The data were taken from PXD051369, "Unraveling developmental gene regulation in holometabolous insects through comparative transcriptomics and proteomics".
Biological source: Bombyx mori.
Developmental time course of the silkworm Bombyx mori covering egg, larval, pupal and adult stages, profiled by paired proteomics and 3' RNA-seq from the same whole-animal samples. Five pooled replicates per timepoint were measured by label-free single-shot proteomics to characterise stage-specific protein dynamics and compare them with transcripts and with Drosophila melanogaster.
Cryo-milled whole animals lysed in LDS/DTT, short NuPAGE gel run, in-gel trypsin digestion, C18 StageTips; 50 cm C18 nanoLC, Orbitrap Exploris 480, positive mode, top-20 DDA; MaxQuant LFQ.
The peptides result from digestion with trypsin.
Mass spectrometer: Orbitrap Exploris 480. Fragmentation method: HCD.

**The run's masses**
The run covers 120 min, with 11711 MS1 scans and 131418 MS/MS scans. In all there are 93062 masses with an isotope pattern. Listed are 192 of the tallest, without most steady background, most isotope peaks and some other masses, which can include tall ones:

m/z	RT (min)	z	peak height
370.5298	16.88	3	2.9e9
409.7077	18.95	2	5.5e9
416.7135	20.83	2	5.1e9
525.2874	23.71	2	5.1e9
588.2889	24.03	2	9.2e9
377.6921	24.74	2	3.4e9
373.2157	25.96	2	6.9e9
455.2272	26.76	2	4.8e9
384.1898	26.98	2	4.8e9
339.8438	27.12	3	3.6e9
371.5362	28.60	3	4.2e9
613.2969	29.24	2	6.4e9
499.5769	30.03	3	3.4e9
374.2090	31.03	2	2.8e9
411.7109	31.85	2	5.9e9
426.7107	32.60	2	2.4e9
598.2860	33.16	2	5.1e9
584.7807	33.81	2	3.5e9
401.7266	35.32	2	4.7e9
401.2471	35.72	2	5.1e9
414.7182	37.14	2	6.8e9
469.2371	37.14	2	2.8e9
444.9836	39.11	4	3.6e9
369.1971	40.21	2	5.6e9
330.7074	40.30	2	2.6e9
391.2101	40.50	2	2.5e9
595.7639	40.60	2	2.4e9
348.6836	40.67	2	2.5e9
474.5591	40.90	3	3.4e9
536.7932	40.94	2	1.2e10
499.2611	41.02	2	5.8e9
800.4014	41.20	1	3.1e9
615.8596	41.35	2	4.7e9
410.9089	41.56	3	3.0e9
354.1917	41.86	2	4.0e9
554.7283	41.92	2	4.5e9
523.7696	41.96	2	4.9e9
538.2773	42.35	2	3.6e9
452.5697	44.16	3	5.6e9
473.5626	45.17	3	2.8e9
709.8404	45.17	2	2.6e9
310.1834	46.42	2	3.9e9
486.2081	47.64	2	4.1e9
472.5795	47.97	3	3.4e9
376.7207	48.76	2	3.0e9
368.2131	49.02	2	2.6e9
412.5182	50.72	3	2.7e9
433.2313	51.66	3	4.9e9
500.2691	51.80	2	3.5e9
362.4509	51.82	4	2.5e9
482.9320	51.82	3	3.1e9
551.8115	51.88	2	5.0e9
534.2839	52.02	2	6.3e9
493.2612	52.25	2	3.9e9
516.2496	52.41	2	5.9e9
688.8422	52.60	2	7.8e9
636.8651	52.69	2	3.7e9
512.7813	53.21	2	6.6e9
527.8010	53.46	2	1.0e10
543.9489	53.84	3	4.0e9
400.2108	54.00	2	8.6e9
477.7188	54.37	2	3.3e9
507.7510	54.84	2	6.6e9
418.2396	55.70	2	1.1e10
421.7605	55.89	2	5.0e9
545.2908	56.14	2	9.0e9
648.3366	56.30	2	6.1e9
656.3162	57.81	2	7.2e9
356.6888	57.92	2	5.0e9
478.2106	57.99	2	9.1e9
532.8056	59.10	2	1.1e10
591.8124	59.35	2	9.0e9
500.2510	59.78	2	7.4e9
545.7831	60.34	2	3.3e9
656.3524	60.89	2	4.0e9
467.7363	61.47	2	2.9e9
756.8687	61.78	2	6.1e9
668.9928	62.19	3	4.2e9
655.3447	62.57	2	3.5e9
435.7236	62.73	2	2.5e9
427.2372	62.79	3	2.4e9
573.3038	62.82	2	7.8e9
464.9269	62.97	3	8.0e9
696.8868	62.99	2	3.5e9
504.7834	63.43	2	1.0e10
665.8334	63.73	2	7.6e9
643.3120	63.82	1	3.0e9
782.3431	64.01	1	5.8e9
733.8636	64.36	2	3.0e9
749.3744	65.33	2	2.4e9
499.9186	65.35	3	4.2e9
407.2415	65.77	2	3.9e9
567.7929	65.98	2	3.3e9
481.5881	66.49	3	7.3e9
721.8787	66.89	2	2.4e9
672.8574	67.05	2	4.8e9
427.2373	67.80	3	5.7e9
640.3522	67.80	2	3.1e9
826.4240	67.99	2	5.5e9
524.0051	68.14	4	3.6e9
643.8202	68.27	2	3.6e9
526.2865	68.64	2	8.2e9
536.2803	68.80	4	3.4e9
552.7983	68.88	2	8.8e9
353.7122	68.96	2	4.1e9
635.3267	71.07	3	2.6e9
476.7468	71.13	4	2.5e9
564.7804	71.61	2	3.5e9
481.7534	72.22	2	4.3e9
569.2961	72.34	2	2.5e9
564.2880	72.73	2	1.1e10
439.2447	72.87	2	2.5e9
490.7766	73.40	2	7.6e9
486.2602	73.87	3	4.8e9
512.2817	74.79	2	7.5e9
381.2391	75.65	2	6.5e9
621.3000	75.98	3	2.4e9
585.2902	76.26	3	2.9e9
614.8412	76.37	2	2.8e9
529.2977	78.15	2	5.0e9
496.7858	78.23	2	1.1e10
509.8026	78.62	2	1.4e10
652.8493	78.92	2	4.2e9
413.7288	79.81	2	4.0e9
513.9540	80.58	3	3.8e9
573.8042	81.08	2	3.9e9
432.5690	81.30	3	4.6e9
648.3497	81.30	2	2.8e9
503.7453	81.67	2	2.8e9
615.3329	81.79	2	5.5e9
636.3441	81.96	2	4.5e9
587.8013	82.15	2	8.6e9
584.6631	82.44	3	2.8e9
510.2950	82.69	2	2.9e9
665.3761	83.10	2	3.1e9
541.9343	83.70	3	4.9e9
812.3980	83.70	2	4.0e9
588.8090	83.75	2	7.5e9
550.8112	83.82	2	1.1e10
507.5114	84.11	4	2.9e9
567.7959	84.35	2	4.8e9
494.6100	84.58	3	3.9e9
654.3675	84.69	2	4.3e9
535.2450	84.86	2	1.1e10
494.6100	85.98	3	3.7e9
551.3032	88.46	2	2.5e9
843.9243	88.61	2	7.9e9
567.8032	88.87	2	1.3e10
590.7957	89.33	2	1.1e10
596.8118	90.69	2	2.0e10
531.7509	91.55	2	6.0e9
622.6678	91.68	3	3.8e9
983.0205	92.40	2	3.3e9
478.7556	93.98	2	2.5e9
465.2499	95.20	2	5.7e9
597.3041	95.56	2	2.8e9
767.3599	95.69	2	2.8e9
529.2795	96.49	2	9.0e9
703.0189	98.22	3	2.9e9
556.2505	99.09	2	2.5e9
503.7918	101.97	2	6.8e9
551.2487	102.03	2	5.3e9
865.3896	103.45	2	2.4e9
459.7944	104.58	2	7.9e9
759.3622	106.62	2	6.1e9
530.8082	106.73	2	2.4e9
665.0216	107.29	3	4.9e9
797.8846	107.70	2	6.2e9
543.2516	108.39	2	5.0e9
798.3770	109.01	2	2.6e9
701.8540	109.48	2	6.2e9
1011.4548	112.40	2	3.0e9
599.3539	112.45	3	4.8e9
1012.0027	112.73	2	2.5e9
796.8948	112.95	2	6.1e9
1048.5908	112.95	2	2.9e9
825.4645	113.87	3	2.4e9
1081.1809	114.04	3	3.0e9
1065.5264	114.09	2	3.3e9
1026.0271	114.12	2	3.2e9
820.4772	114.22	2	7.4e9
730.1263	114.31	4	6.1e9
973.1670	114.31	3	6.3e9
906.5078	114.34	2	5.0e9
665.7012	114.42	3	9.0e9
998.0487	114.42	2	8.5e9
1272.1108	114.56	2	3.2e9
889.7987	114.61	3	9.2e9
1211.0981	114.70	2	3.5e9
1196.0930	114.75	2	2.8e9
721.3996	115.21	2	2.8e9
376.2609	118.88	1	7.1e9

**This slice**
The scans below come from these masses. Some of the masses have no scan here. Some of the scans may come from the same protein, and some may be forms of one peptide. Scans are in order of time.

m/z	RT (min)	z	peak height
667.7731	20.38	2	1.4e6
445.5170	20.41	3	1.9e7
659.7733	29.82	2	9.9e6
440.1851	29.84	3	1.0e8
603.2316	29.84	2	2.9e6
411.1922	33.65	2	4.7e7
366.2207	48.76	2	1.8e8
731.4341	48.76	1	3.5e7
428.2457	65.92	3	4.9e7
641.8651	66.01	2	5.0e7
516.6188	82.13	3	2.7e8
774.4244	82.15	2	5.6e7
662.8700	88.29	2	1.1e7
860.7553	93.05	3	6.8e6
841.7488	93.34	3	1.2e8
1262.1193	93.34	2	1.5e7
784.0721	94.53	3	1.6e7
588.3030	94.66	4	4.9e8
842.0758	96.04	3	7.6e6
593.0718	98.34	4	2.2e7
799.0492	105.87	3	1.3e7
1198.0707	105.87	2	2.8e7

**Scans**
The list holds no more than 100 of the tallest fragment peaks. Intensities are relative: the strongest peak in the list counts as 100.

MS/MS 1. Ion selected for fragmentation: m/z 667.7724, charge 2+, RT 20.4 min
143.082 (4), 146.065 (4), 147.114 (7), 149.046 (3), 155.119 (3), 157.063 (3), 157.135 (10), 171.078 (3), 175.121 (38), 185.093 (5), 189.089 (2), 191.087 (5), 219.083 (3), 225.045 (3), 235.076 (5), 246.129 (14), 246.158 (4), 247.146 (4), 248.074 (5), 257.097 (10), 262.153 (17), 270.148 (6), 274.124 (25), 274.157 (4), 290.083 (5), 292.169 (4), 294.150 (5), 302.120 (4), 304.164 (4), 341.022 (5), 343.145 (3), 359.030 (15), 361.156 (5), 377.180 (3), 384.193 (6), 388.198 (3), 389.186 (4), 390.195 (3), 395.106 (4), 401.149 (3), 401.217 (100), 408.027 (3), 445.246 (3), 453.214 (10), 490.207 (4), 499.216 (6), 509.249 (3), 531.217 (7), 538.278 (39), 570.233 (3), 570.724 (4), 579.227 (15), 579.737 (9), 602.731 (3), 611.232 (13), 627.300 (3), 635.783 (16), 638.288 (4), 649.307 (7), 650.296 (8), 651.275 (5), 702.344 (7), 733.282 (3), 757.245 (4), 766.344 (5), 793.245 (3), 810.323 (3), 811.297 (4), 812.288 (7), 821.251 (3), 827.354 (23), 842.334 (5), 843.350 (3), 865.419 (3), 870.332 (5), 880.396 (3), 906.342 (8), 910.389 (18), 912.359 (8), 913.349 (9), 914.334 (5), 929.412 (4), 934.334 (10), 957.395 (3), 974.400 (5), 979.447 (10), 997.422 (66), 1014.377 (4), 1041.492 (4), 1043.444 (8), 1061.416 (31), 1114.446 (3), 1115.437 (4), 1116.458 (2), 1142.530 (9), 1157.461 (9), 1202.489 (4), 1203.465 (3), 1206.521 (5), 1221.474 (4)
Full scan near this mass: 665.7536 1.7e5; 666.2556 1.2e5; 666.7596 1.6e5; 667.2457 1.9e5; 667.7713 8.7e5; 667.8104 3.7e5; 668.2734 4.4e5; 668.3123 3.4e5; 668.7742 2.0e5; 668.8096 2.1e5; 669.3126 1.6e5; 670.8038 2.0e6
Interpretation: LC[+57.0215]SM[+15.9949]C[+57.0215]EHPER
Probability: 0.99
Source protein: Transferrin (692564, O97158)
Matched peaks: y1 = 175.121; y2 = 304.164; y3 = 401.217; y4 = 538.278; y6 = 827.354; y7 = 974.400; y8 = 1061.416; y8^2 = 531.217; y9 = 1221.474; y9^2 = 611.232; b2 = 274.124; b3 = 361.156; b7 = 934.334; y3-17 = 384.193; y5-18 = 649.307; y5-17 = 650.296; y6-17 = 810.323; y7-64 = 910.389; y8-64 = 997.422; y8-64^2 = 499.216; y9-64 = 1157.461; b3-18 = 343.145; b7-64 = 870.332; a2 = 246.129; internal SM[+15.9949] = 235.076; internal C[+57.0215]S = 248.074; internal C[+57.0215]E = 290.083; internal C[+57.0215]SM[+15.9949] = 395.106
Probable second peptide in the scan: KYNYGAETNM[+15.9949]K/2 at m/z 667.81, with y1 = 147.114; b2 = 292.169; y2 = 294.150; y5 = 638.288; y7 = 766.344; y8 = 929.412; y10 = 1206.521

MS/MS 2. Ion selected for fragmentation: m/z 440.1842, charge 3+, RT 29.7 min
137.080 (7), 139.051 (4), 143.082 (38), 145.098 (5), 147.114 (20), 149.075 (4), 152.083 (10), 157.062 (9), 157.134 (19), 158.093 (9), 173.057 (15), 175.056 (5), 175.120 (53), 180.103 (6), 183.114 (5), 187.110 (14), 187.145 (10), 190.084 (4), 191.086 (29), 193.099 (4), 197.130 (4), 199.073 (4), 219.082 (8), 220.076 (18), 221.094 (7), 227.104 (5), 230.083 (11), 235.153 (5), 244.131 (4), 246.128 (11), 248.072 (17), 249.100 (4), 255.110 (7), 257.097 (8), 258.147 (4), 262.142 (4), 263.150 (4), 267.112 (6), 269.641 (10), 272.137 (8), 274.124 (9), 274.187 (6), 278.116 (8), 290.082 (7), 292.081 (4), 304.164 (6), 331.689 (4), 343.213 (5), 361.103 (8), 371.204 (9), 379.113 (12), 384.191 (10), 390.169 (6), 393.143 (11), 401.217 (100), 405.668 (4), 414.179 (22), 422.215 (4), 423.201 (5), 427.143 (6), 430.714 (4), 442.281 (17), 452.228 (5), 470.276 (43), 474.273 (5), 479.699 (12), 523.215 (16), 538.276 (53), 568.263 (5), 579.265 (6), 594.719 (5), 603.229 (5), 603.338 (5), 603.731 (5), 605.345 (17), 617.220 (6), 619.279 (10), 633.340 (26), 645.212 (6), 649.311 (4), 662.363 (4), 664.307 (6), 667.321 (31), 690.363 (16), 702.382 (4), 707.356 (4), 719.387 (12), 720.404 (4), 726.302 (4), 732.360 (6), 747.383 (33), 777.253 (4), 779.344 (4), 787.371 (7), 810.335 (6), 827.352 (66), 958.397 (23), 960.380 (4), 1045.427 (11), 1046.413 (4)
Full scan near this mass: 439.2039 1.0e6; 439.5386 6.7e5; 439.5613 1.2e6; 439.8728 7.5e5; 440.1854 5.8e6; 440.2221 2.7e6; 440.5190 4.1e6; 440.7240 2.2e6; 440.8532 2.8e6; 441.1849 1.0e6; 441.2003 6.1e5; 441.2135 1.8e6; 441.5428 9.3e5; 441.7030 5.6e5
Relative to scan 1, this peptide measures about 16.00 Da lighter. Recurring here: that scan's b2, y1, y2, y3, y4 and y6. Moved by the same mass, divided by the ion's charge: that scan's y7 to 958.397, y8 to 1045.427, y8^2 to 523.215, y9^2 to 603.229.
Interpretation: LC[+57.0215]SMC[+57.0215]EHPER
Probability: 0.99
Source protein: Transferrin (692564, O97158)
Matched peaks: y1 = 175.120; y2 = 304.164; y3 = 401.217; y4 = 538.276; y4^2 = 269.641; y5 = 667.321; y6 = 827.352; y6^2 = 414.179; y7 = 958.397; y7^2 = 479.699; y8 = 1045.427; y8^2 = 523.215; y9^2 = 603.229; b2 = 274.124; y1-17 = 158.093; y3-17 = 384.191; y5-18 = 649.311; y6-17 = 810.335; y6-17^2 = 405.668; y9-17^2 = 594.719; a2 = 246.128; internal C[+57.0215]SM-18 = 361.103; internal C[+57.0215]SM = 379.113; internal C[+57.0215]EH = 427.143; y9^2 iso1 = 603.731

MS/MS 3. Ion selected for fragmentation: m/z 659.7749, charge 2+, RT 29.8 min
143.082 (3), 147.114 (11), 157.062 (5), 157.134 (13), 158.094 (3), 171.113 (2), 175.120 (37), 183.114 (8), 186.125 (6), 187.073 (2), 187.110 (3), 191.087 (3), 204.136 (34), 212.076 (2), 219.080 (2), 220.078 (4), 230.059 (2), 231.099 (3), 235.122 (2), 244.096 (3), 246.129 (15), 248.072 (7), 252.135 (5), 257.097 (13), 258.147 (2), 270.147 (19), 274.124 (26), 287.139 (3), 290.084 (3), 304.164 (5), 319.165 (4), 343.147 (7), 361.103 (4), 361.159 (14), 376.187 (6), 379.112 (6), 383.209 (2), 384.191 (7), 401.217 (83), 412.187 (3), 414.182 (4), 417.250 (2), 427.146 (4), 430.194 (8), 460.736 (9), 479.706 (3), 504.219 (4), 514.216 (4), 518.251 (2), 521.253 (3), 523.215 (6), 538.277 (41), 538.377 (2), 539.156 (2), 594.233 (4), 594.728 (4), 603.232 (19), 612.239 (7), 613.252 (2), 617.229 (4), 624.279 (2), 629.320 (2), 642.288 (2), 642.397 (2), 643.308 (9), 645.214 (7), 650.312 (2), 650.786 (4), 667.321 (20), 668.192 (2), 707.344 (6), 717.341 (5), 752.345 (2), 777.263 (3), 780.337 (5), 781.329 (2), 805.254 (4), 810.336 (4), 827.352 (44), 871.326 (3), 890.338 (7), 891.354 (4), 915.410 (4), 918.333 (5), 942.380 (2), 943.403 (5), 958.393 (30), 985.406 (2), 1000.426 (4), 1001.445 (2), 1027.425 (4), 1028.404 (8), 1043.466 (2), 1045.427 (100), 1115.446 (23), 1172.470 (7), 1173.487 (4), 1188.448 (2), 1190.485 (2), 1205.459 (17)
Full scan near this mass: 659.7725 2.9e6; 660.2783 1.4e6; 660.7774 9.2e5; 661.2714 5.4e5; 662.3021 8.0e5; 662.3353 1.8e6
The same neutral mass as scan 2, in a different charge state and at about the same time. Recurring here: that scan's y4, y5, y6, y6^2, y7, y8, y8^2 and y9^2.
Interpretation: LC[+57.0215]SMC[+57.0215]EHPER
Probability: 0.99
Source protein: Transferrin (692564, O97158)
Matched peaks: y1 = 175.120; y2 = 304.164; y3 = 401.217; y4 = 538.277; y5 = 667.321; y6 = 827.352; y6^2 = 414.182; y7 = 958.393; y8 = 1045.427; y8^2 = 523.215; y9 = 1205.459; y9^2 = 603.232; b2 = 274.124; b3 = 361.159; b7 = 918.333; y1-17 = 158.094; y2-17 = 287.139; y3-18 = 383.209; y3-17 = 384.191; y4-17 = 521.253; y8-18 = 1027.425; y8-17 = 1028.404; y8-18^2 = 514.216; y9-18^2 = 594.233; b3-18 = 343.147; a2 = 246.129; a7 = 890.338; internal SM-28 = 191.087; internal SM = 219.080; internal C[+57.0215]S-28 = 220.078; internal C[+57.0215]S-18 = 230.059; internal HP = 235.122; internal C[+57.0215]S = 248.072; internal C[+57.0215]E = 290.084; internal C[+57.0215]SM-18 = 361.103; internal C[+57.0215]SM = 379.112; internal C[+57.0215]EH = 427.146

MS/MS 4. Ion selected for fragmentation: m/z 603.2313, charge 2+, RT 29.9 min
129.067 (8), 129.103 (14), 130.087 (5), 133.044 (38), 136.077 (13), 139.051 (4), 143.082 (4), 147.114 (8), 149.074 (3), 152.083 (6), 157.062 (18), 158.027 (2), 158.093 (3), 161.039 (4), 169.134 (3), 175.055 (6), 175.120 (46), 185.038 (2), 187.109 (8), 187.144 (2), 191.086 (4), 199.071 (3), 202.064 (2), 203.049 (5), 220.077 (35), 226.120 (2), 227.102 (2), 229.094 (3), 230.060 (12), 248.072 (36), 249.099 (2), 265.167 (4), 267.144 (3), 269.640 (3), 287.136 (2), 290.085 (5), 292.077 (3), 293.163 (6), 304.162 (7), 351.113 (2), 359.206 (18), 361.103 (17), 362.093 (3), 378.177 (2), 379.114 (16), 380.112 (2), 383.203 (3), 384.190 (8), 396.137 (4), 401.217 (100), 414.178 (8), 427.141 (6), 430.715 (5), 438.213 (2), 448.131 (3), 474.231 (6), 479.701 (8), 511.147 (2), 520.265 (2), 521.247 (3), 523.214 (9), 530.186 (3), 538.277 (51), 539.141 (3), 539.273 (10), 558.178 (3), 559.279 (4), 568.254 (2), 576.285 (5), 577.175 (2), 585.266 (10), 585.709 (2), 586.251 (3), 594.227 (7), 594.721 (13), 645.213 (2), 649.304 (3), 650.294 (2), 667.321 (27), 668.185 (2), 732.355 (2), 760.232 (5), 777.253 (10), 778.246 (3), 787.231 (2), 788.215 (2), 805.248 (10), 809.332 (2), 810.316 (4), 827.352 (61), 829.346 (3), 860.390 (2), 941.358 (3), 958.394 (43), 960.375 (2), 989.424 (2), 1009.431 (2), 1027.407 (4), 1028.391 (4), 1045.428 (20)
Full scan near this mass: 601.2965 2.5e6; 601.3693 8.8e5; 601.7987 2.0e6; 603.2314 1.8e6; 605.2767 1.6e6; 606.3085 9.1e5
Against scan 2, this peptide measures about 113.08 Da lighter. The two peak together, so the shorter may have broken off the longer in the ion source. The peaks in common include scan 2's y4^2, y5, y6, y6^2, y7, y7^2, y8 and y8^2.
Interpretation: C[+57.0215]SMC[+57.0215]EHPER
Probability: 0.99
Source protein: Transferrin (692564, O97158)
Matched peaks: y1 = 175.120; y2 = 304.162; y3 = 401.217; y4 = 538.277; y4^2 = 269.640; y5 = 667.321; y6 = 827.352; y6^2 = 414.178; y7 = 958.394; y7^2 = 479.701; y8 = 1045.428; y8^2 = 523.214; b2 = 248.072; b3 = 379.114; b4 = 539.141; b5 = 668.185; b6 = 805.248; y1-17 = 158.093; y2-17 = 287.136; y3-18 = 383.203; y3-17 = 384.190; y4-18 = 520.265; y4-17 = 521.247; y5-18 = 649.304; y5-17 = 650.294; y6-18 = 809.332; y7-17 = 941.358; y8-18 = 1027.407; y8-17 = 1028.391; b2-18 = 230.060; b3-18 = 361.103; b6-18 = 787.231; a1 = 133.044; a2 = 220.077; a4 = 511.147; a6 = 777.253; prec-18^2 = 594.227; prec-17^2 = 594.721; internal C[+57.0215]E = 290.085; internal C[+57.0215]EH = 427.141

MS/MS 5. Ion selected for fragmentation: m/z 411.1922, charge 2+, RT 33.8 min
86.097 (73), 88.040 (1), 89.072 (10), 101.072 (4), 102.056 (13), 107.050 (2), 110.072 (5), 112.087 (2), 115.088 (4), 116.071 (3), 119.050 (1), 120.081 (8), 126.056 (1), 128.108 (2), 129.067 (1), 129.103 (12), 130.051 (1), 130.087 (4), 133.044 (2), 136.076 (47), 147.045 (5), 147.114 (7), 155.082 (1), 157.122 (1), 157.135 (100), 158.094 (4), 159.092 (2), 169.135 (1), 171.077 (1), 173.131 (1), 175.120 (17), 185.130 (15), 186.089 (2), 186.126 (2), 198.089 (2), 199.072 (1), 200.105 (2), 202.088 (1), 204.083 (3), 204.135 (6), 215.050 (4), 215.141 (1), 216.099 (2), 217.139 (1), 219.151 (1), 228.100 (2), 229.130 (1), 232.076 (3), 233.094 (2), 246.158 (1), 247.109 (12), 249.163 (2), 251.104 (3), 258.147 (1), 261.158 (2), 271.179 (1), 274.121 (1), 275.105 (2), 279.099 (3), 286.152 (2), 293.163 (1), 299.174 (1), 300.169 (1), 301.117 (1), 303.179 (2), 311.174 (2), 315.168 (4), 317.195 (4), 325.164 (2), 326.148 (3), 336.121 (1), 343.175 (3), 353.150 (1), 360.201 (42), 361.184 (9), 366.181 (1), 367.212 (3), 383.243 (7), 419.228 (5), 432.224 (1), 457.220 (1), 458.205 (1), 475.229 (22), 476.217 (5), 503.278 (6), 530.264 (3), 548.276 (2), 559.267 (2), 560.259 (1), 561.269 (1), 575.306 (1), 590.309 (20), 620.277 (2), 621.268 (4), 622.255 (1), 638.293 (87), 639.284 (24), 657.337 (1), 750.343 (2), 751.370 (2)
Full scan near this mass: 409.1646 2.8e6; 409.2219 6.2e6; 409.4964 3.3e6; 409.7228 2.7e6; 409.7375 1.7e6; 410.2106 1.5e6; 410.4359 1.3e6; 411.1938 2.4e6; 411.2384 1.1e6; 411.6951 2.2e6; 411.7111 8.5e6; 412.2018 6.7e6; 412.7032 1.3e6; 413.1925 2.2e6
Interpretation: AC[+57.0215]SWAAR
Probability: 0.90
Source protein: Transferrin (692564, O97158)
Matched peaks: y1 = 175.120; y2 = 246.158; y3 = 317.195; y4 = 503.278; y5 = 590.309; y6 = 750.343; b2 = 232.076; y1-17 = 158.094; y2-17 = 229.130; y3-17 = 300.169; a2 = 204.083; imm. R-17 = 112.087; imm. C(cam) = 133.044; imm. W = 159.092

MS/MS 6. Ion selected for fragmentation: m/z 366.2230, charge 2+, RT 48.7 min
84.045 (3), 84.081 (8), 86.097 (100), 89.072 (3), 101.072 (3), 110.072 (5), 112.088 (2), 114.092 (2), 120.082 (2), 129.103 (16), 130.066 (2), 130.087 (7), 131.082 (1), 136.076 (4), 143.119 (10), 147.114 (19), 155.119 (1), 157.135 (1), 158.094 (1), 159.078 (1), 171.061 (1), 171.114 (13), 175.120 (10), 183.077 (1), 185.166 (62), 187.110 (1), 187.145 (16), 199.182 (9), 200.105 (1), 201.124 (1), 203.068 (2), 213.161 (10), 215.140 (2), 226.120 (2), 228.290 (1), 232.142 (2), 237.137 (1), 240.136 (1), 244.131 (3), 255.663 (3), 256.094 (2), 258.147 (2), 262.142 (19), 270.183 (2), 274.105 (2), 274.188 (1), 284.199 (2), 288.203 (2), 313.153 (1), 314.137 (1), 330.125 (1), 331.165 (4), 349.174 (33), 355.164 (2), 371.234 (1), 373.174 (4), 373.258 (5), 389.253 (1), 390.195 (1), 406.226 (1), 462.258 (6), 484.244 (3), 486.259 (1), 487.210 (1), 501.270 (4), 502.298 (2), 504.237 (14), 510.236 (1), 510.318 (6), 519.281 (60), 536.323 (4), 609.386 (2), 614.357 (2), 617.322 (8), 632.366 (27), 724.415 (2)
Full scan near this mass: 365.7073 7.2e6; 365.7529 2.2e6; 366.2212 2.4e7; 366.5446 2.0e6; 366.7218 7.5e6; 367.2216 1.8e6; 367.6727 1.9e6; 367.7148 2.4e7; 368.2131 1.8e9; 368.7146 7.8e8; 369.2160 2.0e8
Interpretation: VLGLSDK
Probability: 0.90
Source protein: Transferrin (692564, O97158)
Matched peaks: y1 = 147.114; y2 = 262.142; y3 = 349.174; y4 = 462.258; y5 = 519.281; y6 = 632.366; b2 = 213.161; b3 = 270.183; y1-18 = 129.103; y1-17 = 130.087; y2-18 = 244.131; y3-18 = 331.165; y5-18 = 501.270; y6-18 = 614.357; a2 = 185.166; internal LG-28 = 143.119; internal LG = 171.114; internal LS = 201.124; internal SD = 203.068; internal GLS-18 = 240.136; internal GLS = 258.147; internal LGL = 284.199; internal LGLS = 371.234; internal GLSD = 373.174; imm. K-17 = 84.081; imm. L/I = 86.097
Probable second peptide in the scan: TLASDVHVVR/3 at m/z 366.21, with y1 = 175.120; b2 = 215.140; y2 = 274.188; y3 = 373.258; y4 = 510.318; y5 = 609.386; y6 = 724.415

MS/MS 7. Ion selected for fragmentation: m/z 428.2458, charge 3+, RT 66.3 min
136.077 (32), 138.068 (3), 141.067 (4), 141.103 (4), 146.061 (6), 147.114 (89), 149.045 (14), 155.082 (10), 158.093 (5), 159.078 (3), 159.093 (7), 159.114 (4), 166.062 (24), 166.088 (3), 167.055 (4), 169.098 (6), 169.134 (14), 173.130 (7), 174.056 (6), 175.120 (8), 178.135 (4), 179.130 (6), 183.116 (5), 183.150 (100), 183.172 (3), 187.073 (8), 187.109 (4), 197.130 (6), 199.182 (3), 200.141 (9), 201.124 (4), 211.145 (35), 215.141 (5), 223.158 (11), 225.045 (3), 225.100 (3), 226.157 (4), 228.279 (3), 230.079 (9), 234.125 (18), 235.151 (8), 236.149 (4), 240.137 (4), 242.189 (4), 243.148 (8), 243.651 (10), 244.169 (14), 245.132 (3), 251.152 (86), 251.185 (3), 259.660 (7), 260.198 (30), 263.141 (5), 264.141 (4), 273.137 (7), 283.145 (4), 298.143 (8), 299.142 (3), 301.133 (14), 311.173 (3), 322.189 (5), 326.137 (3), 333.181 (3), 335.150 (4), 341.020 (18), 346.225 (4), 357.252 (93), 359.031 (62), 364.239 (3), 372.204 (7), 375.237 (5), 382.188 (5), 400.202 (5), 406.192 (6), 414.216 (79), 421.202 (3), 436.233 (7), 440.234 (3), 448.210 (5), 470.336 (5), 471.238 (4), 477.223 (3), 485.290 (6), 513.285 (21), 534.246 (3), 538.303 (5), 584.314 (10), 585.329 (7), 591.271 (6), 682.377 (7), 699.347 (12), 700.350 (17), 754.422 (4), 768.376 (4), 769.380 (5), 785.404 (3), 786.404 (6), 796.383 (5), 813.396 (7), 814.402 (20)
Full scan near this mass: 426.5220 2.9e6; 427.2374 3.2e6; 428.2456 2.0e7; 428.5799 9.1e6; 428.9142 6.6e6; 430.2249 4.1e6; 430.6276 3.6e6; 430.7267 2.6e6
Interpretation: IHYVADNIPIK
Probability: 0.99
Source protein: Transferrin (692564, O97158)
Matched peaks: y1 = 147.114; y2 = 260.198; y3 = 357.252; y3^2 = 179.130; y4 = 470.336; y10^2 = 585.329; b2 = 251.152; b3 = 414.216; b4 = 513.285; b6 = 699.347; b7 = 813.396; y2-18 = 242.189; y6-17 = 682.377; a2 = 223.158; a4 = 485.290; a7 = 785.404; internal AD-28 = 159.078; internal IP-28 = 183.150; internal AD = 187.073; internal IP = 211.145; internal DN = 230.079; internal YV = 263.141; internal HY-28 = 273.137; internal HY = 301.133; internal HYV = 400.202; internal HYVA = 471.238; imm. Y = 136.077

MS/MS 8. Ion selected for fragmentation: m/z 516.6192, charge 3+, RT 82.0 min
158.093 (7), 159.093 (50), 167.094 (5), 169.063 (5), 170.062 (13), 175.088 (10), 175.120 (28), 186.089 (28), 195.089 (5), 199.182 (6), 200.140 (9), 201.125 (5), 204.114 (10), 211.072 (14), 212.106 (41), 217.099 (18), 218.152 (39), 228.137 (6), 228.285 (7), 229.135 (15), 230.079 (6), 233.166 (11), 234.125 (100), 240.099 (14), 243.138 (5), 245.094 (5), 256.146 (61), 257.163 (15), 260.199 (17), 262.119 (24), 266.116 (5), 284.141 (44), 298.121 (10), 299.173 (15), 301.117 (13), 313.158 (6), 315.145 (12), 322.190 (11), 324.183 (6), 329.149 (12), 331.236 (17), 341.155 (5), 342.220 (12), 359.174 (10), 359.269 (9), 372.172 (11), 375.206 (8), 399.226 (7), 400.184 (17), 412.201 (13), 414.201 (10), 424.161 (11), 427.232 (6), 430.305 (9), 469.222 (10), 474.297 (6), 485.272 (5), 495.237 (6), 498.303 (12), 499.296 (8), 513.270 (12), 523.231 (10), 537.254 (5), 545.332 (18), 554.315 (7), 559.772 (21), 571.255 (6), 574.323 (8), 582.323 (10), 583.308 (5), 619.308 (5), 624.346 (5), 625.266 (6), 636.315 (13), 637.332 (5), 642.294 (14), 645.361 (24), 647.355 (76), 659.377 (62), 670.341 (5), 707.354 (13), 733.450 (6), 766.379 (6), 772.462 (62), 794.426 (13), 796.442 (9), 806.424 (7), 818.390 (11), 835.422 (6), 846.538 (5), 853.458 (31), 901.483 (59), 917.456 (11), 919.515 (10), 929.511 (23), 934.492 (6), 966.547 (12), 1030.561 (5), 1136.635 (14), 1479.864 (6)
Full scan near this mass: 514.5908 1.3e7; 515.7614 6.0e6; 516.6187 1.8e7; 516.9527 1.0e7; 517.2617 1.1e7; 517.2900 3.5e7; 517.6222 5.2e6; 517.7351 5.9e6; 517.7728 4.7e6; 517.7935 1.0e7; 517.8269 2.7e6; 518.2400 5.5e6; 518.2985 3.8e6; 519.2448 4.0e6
Interpretation: PWQGLIGHNDVLAK
Probability: 0.99
Source protein: Transferrin (692564, O97158)
Matched peaks: y2 = 218.152; y3 = 331.236; y4 = 430.305; y5 = 545.332; y6 = 659.377; y7 = 796.442; y8 = 853.458; y8^2 = 427.232; y9 = 966.547; b2 = 284.141; b3 = 412.201; b4 = 469.222; b10^2 = 559.772; y2-18 = 200.140; y2-17 = 201.125; y12-17^2 = 624.346; a2 = 256.146; internal QGL = 299.173; internal NDV = 329.149; internal WQG = 372.172; internal DVLA = 399.226; internal GHND = 424.161; imm. W = 159.093

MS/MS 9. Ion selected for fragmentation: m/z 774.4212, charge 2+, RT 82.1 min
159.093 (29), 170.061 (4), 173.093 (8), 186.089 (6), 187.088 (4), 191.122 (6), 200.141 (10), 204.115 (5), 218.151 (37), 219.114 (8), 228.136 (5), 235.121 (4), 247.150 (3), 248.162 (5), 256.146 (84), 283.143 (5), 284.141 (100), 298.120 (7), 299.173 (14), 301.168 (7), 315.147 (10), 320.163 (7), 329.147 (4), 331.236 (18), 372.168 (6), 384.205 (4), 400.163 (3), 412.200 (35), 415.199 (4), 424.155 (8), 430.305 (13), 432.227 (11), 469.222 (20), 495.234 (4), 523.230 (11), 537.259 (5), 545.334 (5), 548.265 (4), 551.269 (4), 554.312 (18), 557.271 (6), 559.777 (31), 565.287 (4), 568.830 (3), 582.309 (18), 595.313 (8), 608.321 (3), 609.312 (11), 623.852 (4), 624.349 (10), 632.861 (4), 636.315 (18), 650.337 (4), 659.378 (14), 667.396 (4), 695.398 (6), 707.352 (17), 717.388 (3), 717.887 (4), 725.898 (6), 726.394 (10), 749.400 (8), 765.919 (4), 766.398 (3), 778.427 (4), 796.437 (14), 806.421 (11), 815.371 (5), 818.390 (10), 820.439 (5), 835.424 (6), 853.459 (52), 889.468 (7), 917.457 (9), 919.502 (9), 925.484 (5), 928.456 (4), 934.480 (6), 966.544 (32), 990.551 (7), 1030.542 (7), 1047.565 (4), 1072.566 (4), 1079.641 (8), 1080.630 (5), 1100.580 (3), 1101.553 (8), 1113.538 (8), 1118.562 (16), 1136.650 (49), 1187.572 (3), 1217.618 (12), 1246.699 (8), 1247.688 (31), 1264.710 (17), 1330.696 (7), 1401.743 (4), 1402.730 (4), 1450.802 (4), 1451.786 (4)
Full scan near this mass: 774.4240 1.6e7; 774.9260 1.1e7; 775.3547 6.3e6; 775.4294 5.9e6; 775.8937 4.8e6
The same neutral mass as scan 8, in a different charge state and at about the same time. Shared peaks include that scan's y2, y3, y4, y5, y6, y7, y8 and y9.
Interpretation: PWQGLIGHNDVLAK
Probability: 0.99
Source protein: Transferrin (692564, O97158)
Matched peaks: y2 = 218.151; y3 = 331.236; y4 = 430.305; y5 = 545.334; y6 = 659.378; y7 = 796.437; y8 = 853.459; y9 = 966.544; y11 = 1136.650; y11^2 = 568.830; y12 = 1264.710; y12^2 = 632.861; y13 = 1450.802; y13^2 = 725.898; b2 = 284.141; b3 = 412.200; b4 = 469.222; b5 = 582.309; b6 = 695.398; b8 = 889.468; b10^2 = 559.777; b11 = 1217.618; b11^2 = 609.312; b12 = 1330.696; b13 = 1401.743; y2-18 = 200.141; y7-18 = 778.427; y12-18 = 1246.699; y12-17 = 1247.688; y12-18^2 = 623.852; y12-17^2 = 624.349; y13-17^2 = 717.388; b5-17 = 565.287; b10-17^2 = 551.269; a2 = 256.146; a3 = 384.205; a5 = 554.312; a6 = 667.396; prec-17^2 = 765.919; internal QG = 186.089; internal QGL = 299.173; internal WQ = 315.147; internal NDV = 329.147; internal WQG = 372.168; imm. W = 159.093; y13-17^2 iso1 = 717.887; y13^2 iso1 = 726.394

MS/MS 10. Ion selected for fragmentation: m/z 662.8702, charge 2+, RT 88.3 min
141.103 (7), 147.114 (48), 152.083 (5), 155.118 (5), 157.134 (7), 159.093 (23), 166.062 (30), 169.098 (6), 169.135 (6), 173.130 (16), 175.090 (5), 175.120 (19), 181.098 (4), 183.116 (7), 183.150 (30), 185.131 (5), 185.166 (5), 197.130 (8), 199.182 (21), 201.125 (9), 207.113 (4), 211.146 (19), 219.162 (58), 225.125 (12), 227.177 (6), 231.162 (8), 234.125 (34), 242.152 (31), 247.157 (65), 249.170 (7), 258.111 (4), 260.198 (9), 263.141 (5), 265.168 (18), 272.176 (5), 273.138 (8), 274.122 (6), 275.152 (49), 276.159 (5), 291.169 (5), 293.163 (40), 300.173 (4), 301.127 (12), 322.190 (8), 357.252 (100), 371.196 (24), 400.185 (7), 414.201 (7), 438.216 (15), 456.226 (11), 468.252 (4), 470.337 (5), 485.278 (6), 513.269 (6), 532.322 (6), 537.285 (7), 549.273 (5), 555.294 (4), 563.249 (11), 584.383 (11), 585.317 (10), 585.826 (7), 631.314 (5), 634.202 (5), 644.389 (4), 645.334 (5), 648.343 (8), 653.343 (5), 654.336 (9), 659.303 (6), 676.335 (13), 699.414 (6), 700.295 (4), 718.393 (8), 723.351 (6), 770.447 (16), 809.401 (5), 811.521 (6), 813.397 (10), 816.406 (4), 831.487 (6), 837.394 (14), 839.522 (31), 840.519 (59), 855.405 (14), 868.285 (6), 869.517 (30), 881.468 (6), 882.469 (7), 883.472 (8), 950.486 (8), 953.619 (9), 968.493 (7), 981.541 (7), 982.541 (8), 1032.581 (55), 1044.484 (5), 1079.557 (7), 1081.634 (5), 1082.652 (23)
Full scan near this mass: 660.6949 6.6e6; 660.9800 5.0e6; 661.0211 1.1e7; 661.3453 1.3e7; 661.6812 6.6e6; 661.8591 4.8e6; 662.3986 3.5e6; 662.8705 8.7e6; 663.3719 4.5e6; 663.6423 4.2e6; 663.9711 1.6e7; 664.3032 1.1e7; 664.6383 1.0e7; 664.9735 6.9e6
Compared with scan 7, the neutral mass is about 42.01 Da heavier. The peaks in common include scan 7's y1, y2, y3 and y4. Shifted by that mass: scan 7's b2 to 293.163, b3 to 456.226, b4 to 555.294, b7 to 855.405.
Interpretation: [+42.0106]-IHYVADNIPIK
Probability: 0.80
Source protein: Transferrin (692564, O97158), if the peptide is right
Matched peaks: y1 = 147.114; y2 = 260.198; y3 = 357.252; y4 = 470.337; y5 = 584.383; y6 = 699.414; y7 = 770.447; y8 = 869.517; y9 = 1032.581; b2 = 293.163; b3 = 456.226; b4 = 555.294; b7 = 855.405; b8 = 968.493; b2-18 = 275.152; b3-18 = 438.216; b4-18 = 537.285; b6-18 = 723.351; b7-18 = 837.394; b8-18 = 950.486; a2 = 265.168; internal VADN = 400.185; internal ADNI = 414.201

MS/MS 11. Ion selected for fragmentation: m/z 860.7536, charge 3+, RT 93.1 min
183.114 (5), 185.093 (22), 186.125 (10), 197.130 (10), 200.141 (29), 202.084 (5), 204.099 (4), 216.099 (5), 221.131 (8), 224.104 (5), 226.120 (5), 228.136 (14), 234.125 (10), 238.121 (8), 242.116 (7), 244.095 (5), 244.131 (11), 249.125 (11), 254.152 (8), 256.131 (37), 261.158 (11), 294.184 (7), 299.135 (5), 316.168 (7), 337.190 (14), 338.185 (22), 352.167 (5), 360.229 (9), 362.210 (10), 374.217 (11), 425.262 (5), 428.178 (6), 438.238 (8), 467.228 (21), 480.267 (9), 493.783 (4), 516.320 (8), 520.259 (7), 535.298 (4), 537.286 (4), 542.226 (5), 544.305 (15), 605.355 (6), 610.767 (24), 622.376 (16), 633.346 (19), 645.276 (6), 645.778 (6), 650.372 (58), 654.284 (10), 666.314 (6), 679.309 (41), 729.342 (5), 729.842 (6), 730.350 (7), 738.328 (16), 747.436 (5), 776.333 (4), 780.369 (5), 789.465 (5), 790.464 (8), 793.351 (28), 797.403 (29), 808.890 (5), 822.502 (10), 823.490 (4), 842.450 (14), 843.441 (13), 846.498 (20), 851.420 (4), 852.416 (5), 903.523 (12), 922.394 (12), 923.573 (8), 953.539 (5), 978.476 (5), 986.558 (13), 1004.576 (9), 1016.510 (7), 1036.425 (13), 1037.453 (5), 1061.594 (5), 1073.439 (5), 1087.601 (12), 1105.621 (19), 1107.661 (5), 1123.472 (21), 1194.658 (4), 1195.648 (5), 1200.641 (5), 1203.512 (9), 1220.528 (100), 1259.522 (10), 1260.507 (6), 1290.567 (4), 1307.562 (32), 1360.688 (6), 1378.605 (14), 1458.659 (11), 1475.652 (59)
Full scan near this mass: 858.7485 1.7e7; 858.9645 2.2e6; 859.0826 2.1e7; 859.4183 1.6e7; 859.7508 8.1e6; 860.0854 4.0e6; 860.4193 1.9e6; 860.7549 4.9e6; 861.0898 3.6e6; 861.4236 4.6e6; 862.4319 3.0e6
Interpretation: K[+57.0215]FFGLPVGTTPASPSNENPDEYR
Probability: 0.45
Next best: [+57.0215]-KFFGLPVGTTPASPSNENPDEYR (confidence 0.45)
Source protein: Transferrin (692564, O97158)
Matched peaks (best match): y2 = 338.185; y3 = 467.228; y5 = 679.309; y6 = 793.351; y7 = 922.394; y9 = 1123.472; y10 = 1220.528; y10^2 = 610.767; y11 = 1307.562; y11^2 = 654.284; y12 = 1378.605; y13 = 1475.652; y13^2 = 738.328; b3 = 480.267; b4 = 537.286; b5 = 650.372; b6 = 747.436; b6^2 = 374.217; b7 = 846.498; b8 = 903.523; b9 = 1004.576; b10 = 1105.621; y6-17 = 776.333; y10-17 = 1203.512; y11-18^2 = 645.276; y11-17^2 = 645.778; b2-17 = 316.168; b4-17 = 520.259; b5-17 = 633.346; b9-18 = 986.558; b9-18^2 = 493.783; b10-18 = 1087.601; b10-18^2 = 544.305; a5 = 622.376; internal SP = 185.093; internal PV = 197.130; internal SN = 202.084; internal NE-28 = 216.099; internal PAS-18 = 238.121; internal NE = 244.095; internal PVG = 254.152; internal PAS = 256.131; internal PSN = 299.135; internal FFG = 352.167; internal PSNE = 428.178; internal PSNEN = 542.226

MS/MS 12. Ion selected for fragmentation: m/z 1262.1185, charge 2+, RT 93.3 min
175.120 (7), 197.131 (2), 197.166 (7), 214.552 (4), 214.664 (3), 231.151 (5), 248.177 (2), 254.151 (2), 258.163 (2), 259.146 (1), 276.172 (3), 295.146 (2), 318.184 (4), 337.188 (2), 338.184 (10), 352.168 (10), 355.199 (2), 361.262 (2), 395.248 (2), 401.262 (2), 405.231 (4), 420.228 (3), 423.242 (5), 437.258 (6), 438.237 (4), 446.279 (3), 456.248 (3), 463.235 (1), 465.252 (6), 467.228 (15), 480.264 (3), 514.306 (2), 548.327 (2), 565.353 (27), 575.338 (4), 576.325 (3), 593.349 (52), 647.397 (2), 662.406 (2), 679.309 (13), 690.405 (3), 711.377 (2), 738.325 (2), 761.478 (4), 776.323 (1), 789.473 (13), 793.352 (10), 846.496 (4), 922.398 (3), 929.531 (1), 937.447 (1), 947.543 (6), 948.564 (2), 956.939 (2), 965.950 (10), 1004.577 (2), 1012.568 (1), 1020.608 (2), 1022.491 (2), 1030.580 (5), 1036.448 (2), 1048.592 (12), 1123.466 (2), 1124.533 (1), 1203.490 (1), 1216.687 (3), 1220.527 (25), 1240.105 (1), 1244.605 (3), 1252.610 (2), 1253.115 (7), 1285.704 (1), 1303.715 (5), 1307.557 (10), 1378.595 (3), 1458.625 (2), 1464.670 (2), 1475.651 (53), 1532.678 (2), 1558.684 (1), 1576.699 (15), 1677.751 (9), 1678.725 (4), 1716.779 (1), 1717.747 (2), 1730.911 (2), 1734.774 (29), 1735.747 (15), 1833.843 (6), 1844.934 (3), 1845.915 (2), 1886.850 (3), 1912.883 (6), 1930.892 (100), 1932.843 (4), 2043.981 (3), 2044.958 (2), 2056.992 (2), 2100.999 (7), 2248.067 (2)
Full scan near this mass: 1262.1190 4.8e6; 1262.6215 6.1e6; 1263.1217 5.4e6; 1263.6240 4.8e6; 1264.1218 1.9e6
Interpretation: KFFGLPVGTTPASPSNENPDEYR
Probability: 0.99
Source protein: Transferrin (692564, O97158)
Matched peaks: y1 = 175.120; y2 = 338.184; y3 = 467.228; y5 = 679.309; y6 = 793.352; y7 = 922.398; y8 = 1036.448; y9 = 1123.466; y10 = 1220.527; y11 = 1307.557; y12 = 1378.595; y13 = 1475.651; y13^2 = 738.325; y14 = 1576.699; y15 = 1677.751; y16 = 1734.774; y17 = 1833.843; y18 = 1930.892; y18^2 = 965.950; y19 = 2043.981; y19^2 = 1022.491; y20 = 2100.999; y21 = 2248.067; y21^2 = 1124.533; b2 = 276.172; b3 = 423.242; b4 = 480.264; b5 = 593.349; b6 = 690.405; b7 = 789.473; b8 = 846.496; b9 = 947.543; b10 = 1048.592; b12 = 1216.687; b13 = 1303.715; b18 = 1844.934; y6-17 = 776.323; y10-17 = 1203.490; y13-17 = 1458.625; y14-18 = 1558.684; y16-17 = 1717.747; y18-18 = 1912.883; y18-18^2 = 956.939; b2-18 = 258.163; b2-17 = 259.146; b3-18 = 405.231; b4-17 = 463.235; b5-18 = 575.338; b5-17 = 576.325; b9-18 = 929.531; b10-18 = 1030.580; b13-18 = 1285.704; a2 = 248.177; a3 = 395.248; a5 = 565.353; a6 = 662.406; a7 = 761.478; prec-18^2 = 1253.115; internal PV = 197.131; internal PVG = 254.151; internal FF = 295.146; internal FGL = 318.184; internal FFG = 352.168; internal PVGT = 355.199; internal PVGTT = 456.248; internal FFGL = 465.252

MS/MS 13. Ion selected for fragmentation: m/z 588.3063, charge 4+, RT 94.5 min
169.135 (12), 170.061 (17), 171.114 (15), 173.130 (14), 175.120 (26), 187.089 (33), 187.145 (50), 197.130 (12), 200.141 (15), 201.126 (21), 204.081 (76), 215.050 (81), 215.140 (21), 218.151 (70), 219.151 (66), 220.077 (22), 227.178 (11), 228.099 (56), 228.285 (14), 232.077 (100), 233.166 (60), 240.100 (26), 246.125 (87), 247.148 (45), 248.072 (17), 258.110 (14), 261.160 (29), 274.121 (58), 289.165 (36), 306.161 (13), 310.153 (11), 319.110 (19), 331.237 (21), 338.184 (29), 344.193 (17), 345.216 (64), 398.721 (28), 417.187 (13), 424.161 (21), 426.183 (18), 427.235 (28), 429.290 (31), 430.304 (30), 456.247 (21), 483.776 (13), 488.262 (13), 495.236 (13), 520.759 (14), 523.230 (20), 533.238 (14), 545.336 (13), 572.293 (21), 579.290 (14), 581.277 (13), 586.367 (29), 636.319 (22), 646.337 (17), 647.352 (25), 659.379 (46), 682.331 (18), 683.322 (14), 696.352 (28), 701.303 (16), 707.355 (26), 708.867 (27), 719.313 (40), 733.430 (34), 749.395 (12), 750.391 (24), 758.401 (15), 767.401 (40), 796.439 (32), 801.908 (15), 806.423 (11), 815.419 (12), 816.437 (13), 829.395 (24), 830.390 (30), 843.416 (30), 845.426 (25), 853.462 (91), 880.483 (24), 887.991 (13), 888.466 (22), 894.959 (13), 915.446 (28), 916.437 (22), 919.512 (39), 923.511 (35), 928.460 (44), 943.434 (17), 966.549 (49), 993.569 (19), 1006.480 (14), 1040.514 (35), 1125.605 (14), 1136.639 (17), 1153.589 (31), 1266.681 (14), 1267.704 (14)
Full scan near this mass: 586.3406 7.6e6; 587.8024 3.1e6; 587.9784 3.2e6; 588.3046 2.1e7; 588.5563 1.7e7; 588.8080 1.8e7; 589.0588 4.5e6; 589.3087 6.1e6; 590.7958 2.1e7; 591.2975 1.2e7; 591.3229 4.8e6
Against scan 8, this peptide measures about 802.36 Da heavier. Shared peaks include that scan's y3, y4, y5, y6, y7, y8, y8^2 and y9.
Interpretation: AC[+57.0215]SWAARPWQGLIGHNDVLAK
Probability: 0.99
Source protein: Transferrin (692564, O97158)
Matched peaks: y2 = 218.151; y3 = 331.237; y4 = 430.304; y5 = 545.336; y6 = 659.379; y7 = 796.439; y7^2 = 398.721; y8 = 853.462; y8^2 = 427.235; y9 = 966.549; y9^2 = 483.776; y11 = 1136.639; y16^2 = 887.991; y17^2 = 923.511; b2 = 232.077; b3 = 319.110; y2-18 = 200.141; y2-17 = 201.126; a2 = 204.081; internal GHND = 424.161

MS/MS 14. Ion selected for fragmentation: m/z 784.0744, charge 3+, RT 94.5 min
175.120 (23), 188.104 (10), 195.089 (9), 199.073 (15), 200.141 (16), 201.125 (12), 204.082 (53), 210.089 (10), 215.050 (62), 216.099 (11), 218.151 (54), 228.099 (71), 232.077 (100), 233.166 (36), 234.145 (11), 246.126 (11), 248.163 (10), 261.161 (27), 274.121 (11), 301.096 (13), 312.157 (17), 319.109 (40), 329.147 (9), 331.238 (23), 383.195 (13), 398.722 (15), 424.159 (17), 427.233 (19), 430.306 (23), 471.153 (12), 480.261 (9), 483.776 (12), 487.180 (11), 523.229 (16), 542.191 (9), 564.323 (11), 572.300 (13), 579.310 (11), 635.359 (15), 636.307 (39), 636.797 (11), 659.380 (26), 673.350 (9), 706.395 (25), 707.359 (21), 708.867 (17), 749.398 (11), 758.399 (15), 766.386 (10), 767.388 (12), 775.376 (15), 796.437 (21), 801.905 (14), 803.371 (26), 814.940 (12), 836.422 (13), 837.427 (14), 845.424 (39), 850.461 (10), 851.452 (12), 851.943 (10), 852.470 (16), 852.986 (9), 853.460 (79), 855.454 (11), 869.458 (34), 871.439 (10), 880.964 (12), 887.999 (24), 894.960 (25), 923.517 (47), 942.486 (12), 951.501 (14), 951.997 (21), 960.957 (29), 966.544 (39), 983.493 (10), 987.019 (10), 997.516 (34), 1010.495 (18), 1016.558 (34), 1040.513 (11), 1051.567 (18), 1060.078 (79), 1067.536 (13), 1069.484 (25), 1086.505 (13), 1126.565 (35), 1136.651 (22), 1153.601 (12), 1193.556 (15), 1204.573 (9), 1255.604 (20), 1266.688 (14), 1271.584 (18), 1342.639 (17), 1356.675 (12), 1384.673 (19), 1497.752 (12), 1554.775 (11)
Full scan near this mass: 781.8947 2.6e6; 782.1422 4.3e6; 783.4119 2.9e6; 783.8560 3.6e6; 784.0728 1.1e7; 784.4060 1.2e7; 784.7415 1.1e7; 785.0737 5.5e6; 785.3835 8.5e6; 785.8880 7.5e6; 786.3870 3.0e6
Same neutral mass as scan 13, in a different charge state and at about the same time. The peaks in common include scan 13's y7^2, y8, y8^2, y9, y9^2, y11, y16^2 and y17^2.
Interpretation: AC[+57.0215]SWAARPWQGLIGHNDVLAK
Probability: 0.99
Source protein: Transferrin (692564, O97158)
Matched peaks: y2 = 218.151; y3 = 331.238; y4 = 430.306; y6 = 659.380; y7 = 796.437; y7^2 = 398.722; y8 = 853.460; y8^2 = 427.233; y9 = 966.544; y9^2 = 483.776; y11 = 1136.651; y15^2 = 852.470; y16^2 = 887.999; y17^2 = 923.517; y18^2 = 1016.558; y19^2 = 1060.078; b2 = 232.077; b3 = 319.109; b7 = 803.371; b9 = 1086.505; b11 = 1271.584; b12 = 1384.673; b13 = 1497.752; b14 = 1554.775; b17^2 = 960.957; b18^2 = 1010.495; y2-18 = 200.141; y2-17 = 201.125; y19-17^2 = 1051.567; b3-18 = 301.096; b4-18 = 487.180; b9-17 = 1069.484; a2 = 204.082; a7 = 775.376; a12 = 1356.675; internal GH = 195.089; internal SW-28 = 246.126; internal SW = 274.121; internal NDV = 329.147; internal GHND = 424.159

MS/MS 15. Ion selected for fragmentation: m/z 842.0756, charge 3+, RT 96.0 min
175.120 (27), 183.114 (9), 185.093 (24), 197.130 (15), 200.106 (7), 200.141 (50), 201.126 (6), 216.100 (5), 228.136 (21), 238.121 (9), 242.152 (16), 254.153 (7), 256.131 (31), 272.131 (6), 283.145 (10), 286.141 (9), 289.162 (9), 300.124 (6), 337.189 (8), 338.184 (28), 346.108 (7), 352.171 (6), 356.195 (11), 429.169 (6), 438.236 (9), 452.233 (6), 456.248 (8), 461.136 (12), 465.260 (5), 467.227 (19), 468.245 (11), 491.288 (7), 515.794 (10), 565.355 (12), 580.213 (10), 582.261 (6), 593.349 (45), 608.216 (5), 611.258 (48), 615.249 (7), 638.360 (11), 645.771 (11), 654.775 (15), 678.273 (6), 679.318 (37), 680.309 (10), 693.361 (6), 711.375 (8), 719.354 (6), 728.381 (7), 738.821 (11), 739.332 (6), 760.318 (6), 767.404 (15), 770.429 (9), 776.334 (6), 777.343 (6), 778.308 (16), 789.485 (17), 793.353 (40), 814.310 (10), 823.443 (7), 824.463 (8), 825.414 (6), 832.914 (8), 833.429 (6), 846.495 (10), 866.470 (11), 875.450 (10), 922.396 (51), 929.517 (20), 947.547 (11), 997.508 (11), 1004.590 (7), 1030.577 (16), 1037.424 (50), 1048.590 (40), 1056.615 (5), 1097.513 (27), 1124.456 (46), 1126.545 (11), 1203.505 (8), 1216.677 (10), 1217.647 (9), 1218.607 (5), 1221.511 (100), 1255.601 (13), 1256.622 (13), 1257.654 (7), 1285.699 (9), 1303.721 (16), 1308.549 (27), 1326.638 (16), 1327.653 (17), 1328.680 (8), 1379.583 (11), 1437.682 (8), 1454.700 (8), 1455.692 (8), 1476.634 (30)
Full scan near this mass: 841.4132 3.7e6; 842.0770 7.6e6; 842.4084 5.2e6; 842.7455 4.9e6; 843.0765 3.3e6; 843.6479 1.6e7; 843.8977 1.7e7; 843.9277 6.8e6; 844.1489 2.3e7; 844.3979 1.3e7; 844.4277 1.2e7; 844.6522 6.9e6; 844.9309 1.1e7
Against scan 12, the neutral mass is about 0.98 Da heavier. The peaks in common include scan 12's b10, b12, b13, y1, y2, y3, y6 and y7. Shifted by that mass: that scan's y8 to 1037.424, y9 to 1124.456, y10 to 1221.511, y11 to 1308.549, y12 to 1379.583.
Interpretation: KFFGLPVGTTPASPSN[+0.9840]ENPDEYR
Probability: 0.99
Source protein: Transferrin (692564, O97158)
Matched peaks: y1 = 175.120; y2 = 338.184; y3 = 467.227; y4 = 582.261; y6 = 793.353; y7 = 922.396; y8 = 1037.424; y9 = 1124.456; y10 = 1221.511; y10^2 = 611.258; y11 = 1308.549; y11^2 = 654.775; y12 = 1379.583; y13 = 1476.634; y13^2 = 738.821; b5 = 593.349; b8 = 846.495; b9 = 947.547; b10 = 1048.590; b12 = 1216.677; b13 = 1303.721; y6-17 = 776.334; y10-18 = 1203.505; y11-18^2 = 645.771; b6-17^2 = 337.189; b10-18 = 1030.577; b10-18^2 = 515.794; b13-18 = 1285.699; a5 = 565.355; internal SP = 185.093; internal PV = 197.130; internal PAS-18 = 238.121; internal PVG = 254.153; internal PAS = 256.131; internal PSN[+0.9840] = 300.124; internal FFG = 352.171; internal PVGTT = 456.248; y6-17 iso1 = 777.343

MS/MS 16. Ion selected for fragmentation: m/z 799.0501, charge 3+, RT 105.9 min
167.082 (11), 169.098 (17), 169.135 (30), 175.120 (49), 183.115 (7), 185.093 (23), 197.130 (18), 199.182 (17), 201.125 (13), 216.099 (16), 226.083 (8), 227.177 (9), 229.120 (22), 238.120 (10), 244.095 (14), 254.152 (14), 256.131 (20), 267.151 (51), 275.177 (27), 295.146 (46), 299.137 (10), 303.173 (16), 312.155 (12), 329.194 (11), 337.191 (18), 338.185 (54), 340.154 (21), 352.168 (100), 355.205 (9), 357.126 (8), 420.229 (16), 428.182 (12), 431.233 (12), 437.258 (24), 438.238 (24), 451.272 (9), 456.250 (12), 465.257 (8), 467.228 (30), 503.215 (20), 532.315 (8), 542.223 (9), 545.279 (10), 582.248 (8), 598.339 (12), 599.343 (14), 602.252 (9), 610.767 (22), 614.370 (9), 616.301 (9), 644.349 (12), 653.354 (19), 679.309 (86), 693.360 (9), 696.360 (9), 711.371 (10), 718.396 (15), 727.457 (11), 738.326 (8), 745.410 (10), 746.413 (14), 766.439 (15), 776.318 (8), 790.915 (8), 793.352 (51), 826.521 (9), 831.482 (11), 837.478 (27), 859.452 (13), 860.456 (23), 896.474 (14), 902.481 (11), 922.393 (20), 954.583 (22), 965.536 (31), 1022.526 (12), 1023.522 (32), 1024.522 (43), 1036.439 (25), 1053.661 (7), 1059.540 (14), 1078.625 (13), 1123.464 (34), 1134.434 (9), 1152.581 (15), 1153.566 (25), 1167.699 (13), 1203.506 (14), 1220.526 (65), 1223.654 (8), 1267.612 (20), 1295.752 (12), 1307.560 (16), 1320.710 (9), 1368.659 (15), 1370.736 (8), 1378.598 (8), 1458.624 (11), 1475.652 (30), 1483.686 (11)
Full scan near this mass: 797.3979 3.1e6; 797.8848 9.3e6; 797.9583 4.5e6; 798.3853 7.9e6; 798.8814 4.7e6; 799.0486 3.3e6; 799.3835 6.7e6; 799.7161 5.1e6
Against scan 12, this peptide measures about 128.09 Da lighter. Shared peaks include scan 12's y7, y8, y9, y10, y11, y12, y13 and y13^2. Shifted by that mass: scan 12's b3 to 295.146 (b2 here), b4 to 352.168 (b3 here), b5 to 465.257 (b4 here), b8 to 718.396 (b7 here).
Interpretation: FFGLPVGTTPASPSNENPDEYR
Probability: 0.99
Source protein: Transferrin (692564, O97158)
Matched peaks: y1 = 175.120; y2 = 338.185; y3 = 467.228; y5 = 679.309; y5^2 = 340.154; y6 = 793.352; y7 = 922.393; y8 = 1036.439; y9 = 1123.464; y10 = 1220.526; y10^2 = 610.767; y11 = 1307.560; y12 = 1378.598; y13 = 1475.652; y13^2 = 738.326; b2 = 295.146; b3 = 352.168; b4 = 465.257; b7 = 718.396; y10-17 = 1203.506; y10-17^2 = 602.252; y13-17 = 1458.624; b9-18 = 902.481; a2 = 267.151; a4 = 437.258; internal SP-18 = 167.082; internal PA = 169.098; internal PV-28 = 169.135; internal SP = 185.093; internal PV = 197.130; internal NE-28 = 216.099; internal NE-18 = 226.083; internal PAS-18 = 238.120; internal NE = 244.095; internal PVG = 254.152; internal PAS = 256.131; internal PSN = 299.137; internal PSNE = 428.182; internal PVGTT = 456.250; internal PSNEN = 542.223
Probable second peptide in the scan: LDTNEYNFFIYR/2 at m/z 797.88, with b2 = 229.120; y3 = 451.272; y4 = 598.339; y5 = 745.410; y6 = 859.452

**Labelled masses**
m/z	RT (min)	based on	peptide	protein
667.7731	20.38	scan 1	LC[+57.0215]SM[+15.9949]C[+57.0215]EHPER	Transferrin (O97158)
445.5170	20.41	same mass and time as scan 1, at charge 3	LC[+57.0215]SM[+15.9949]C[+57.0215]EHPER	Transferrin (O97158)
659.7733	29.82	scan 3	LC[+57.0215]SMC[+57.0215]EHPER	Transferrin (O97158)
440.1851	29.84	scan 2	LC[+57.0215]SMC[+57.0215]EHPER	Transferrin (O97158)
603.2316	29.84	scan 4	C[+57.0215]SMC[+57.0215]EHPER	Transferrin (O97158)
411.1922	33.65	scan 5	AC[+57.0215]SWAAR	Transferrin (O97158)
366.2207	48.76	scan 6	VLGLSDK	Transferrin (O97158)
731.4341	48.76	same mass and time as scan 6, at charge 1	VLGLSDK	Transferrin (O97158)
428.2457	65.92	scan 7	IHYVADNIPIK	Transferrin (O97158)
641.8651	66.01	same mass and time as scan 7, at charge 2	IHYVADNIPIK	Transferrin (O97158)
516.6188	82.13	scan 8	PWQGLIGHNDVLAK	Transferrin (O97158)
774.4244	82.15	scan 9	PWQGLIGHNDVLAK	Transferrin (O97158)
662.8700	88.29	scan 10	[+42.0106]-IHYVADNIPIK (uncertain)	Transferrin (O97158), if the peptide is right
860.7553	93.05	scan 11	K[+57.0215]FFGLPVGTTPASPSNENPDEYR (site uncertain)	Transferrin (O97158)
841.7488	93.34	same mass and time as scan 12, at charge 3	KFFGLPVGTTPASPSNENPDEYR	Transferrin (O97158)
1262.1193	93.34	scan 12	KFFGLPVGTTPASPSNENPDEYR	Transferrin (O97158)
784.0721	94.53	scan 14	AC[+57.0215]SWAARPWQGLIGHNDVLAK	Transferrin (O97158)
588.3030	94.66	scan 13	AC[+57.0215]SWAARPWQGLIGHNDVLAK	Transferrin (O97158)
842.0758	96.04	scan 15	KFFGLPVGTTPASPSN[+0.9840]ENPDEYR	Transferrin (O97158)
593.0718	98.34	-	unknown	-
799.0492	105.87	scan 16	FFGLPVGTTPASPSNENPDEYR	Transferrin (O97158)
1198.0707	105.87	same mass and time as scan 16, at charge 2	FFGLPVGTTPASPSNENPDEYR	Transferrin (O97158)

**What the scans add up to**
- Scans 1, 2, 3, 4, 5, 6, 7, 8, 9, 11, 12, 13, 14, 15 and 16: 9 peptides of Transferrin (692564, O97158). These scans cover residues 203-212, 246-268, 283-303 and 329-346 of its 681 residues. Scan 10 may belong here too.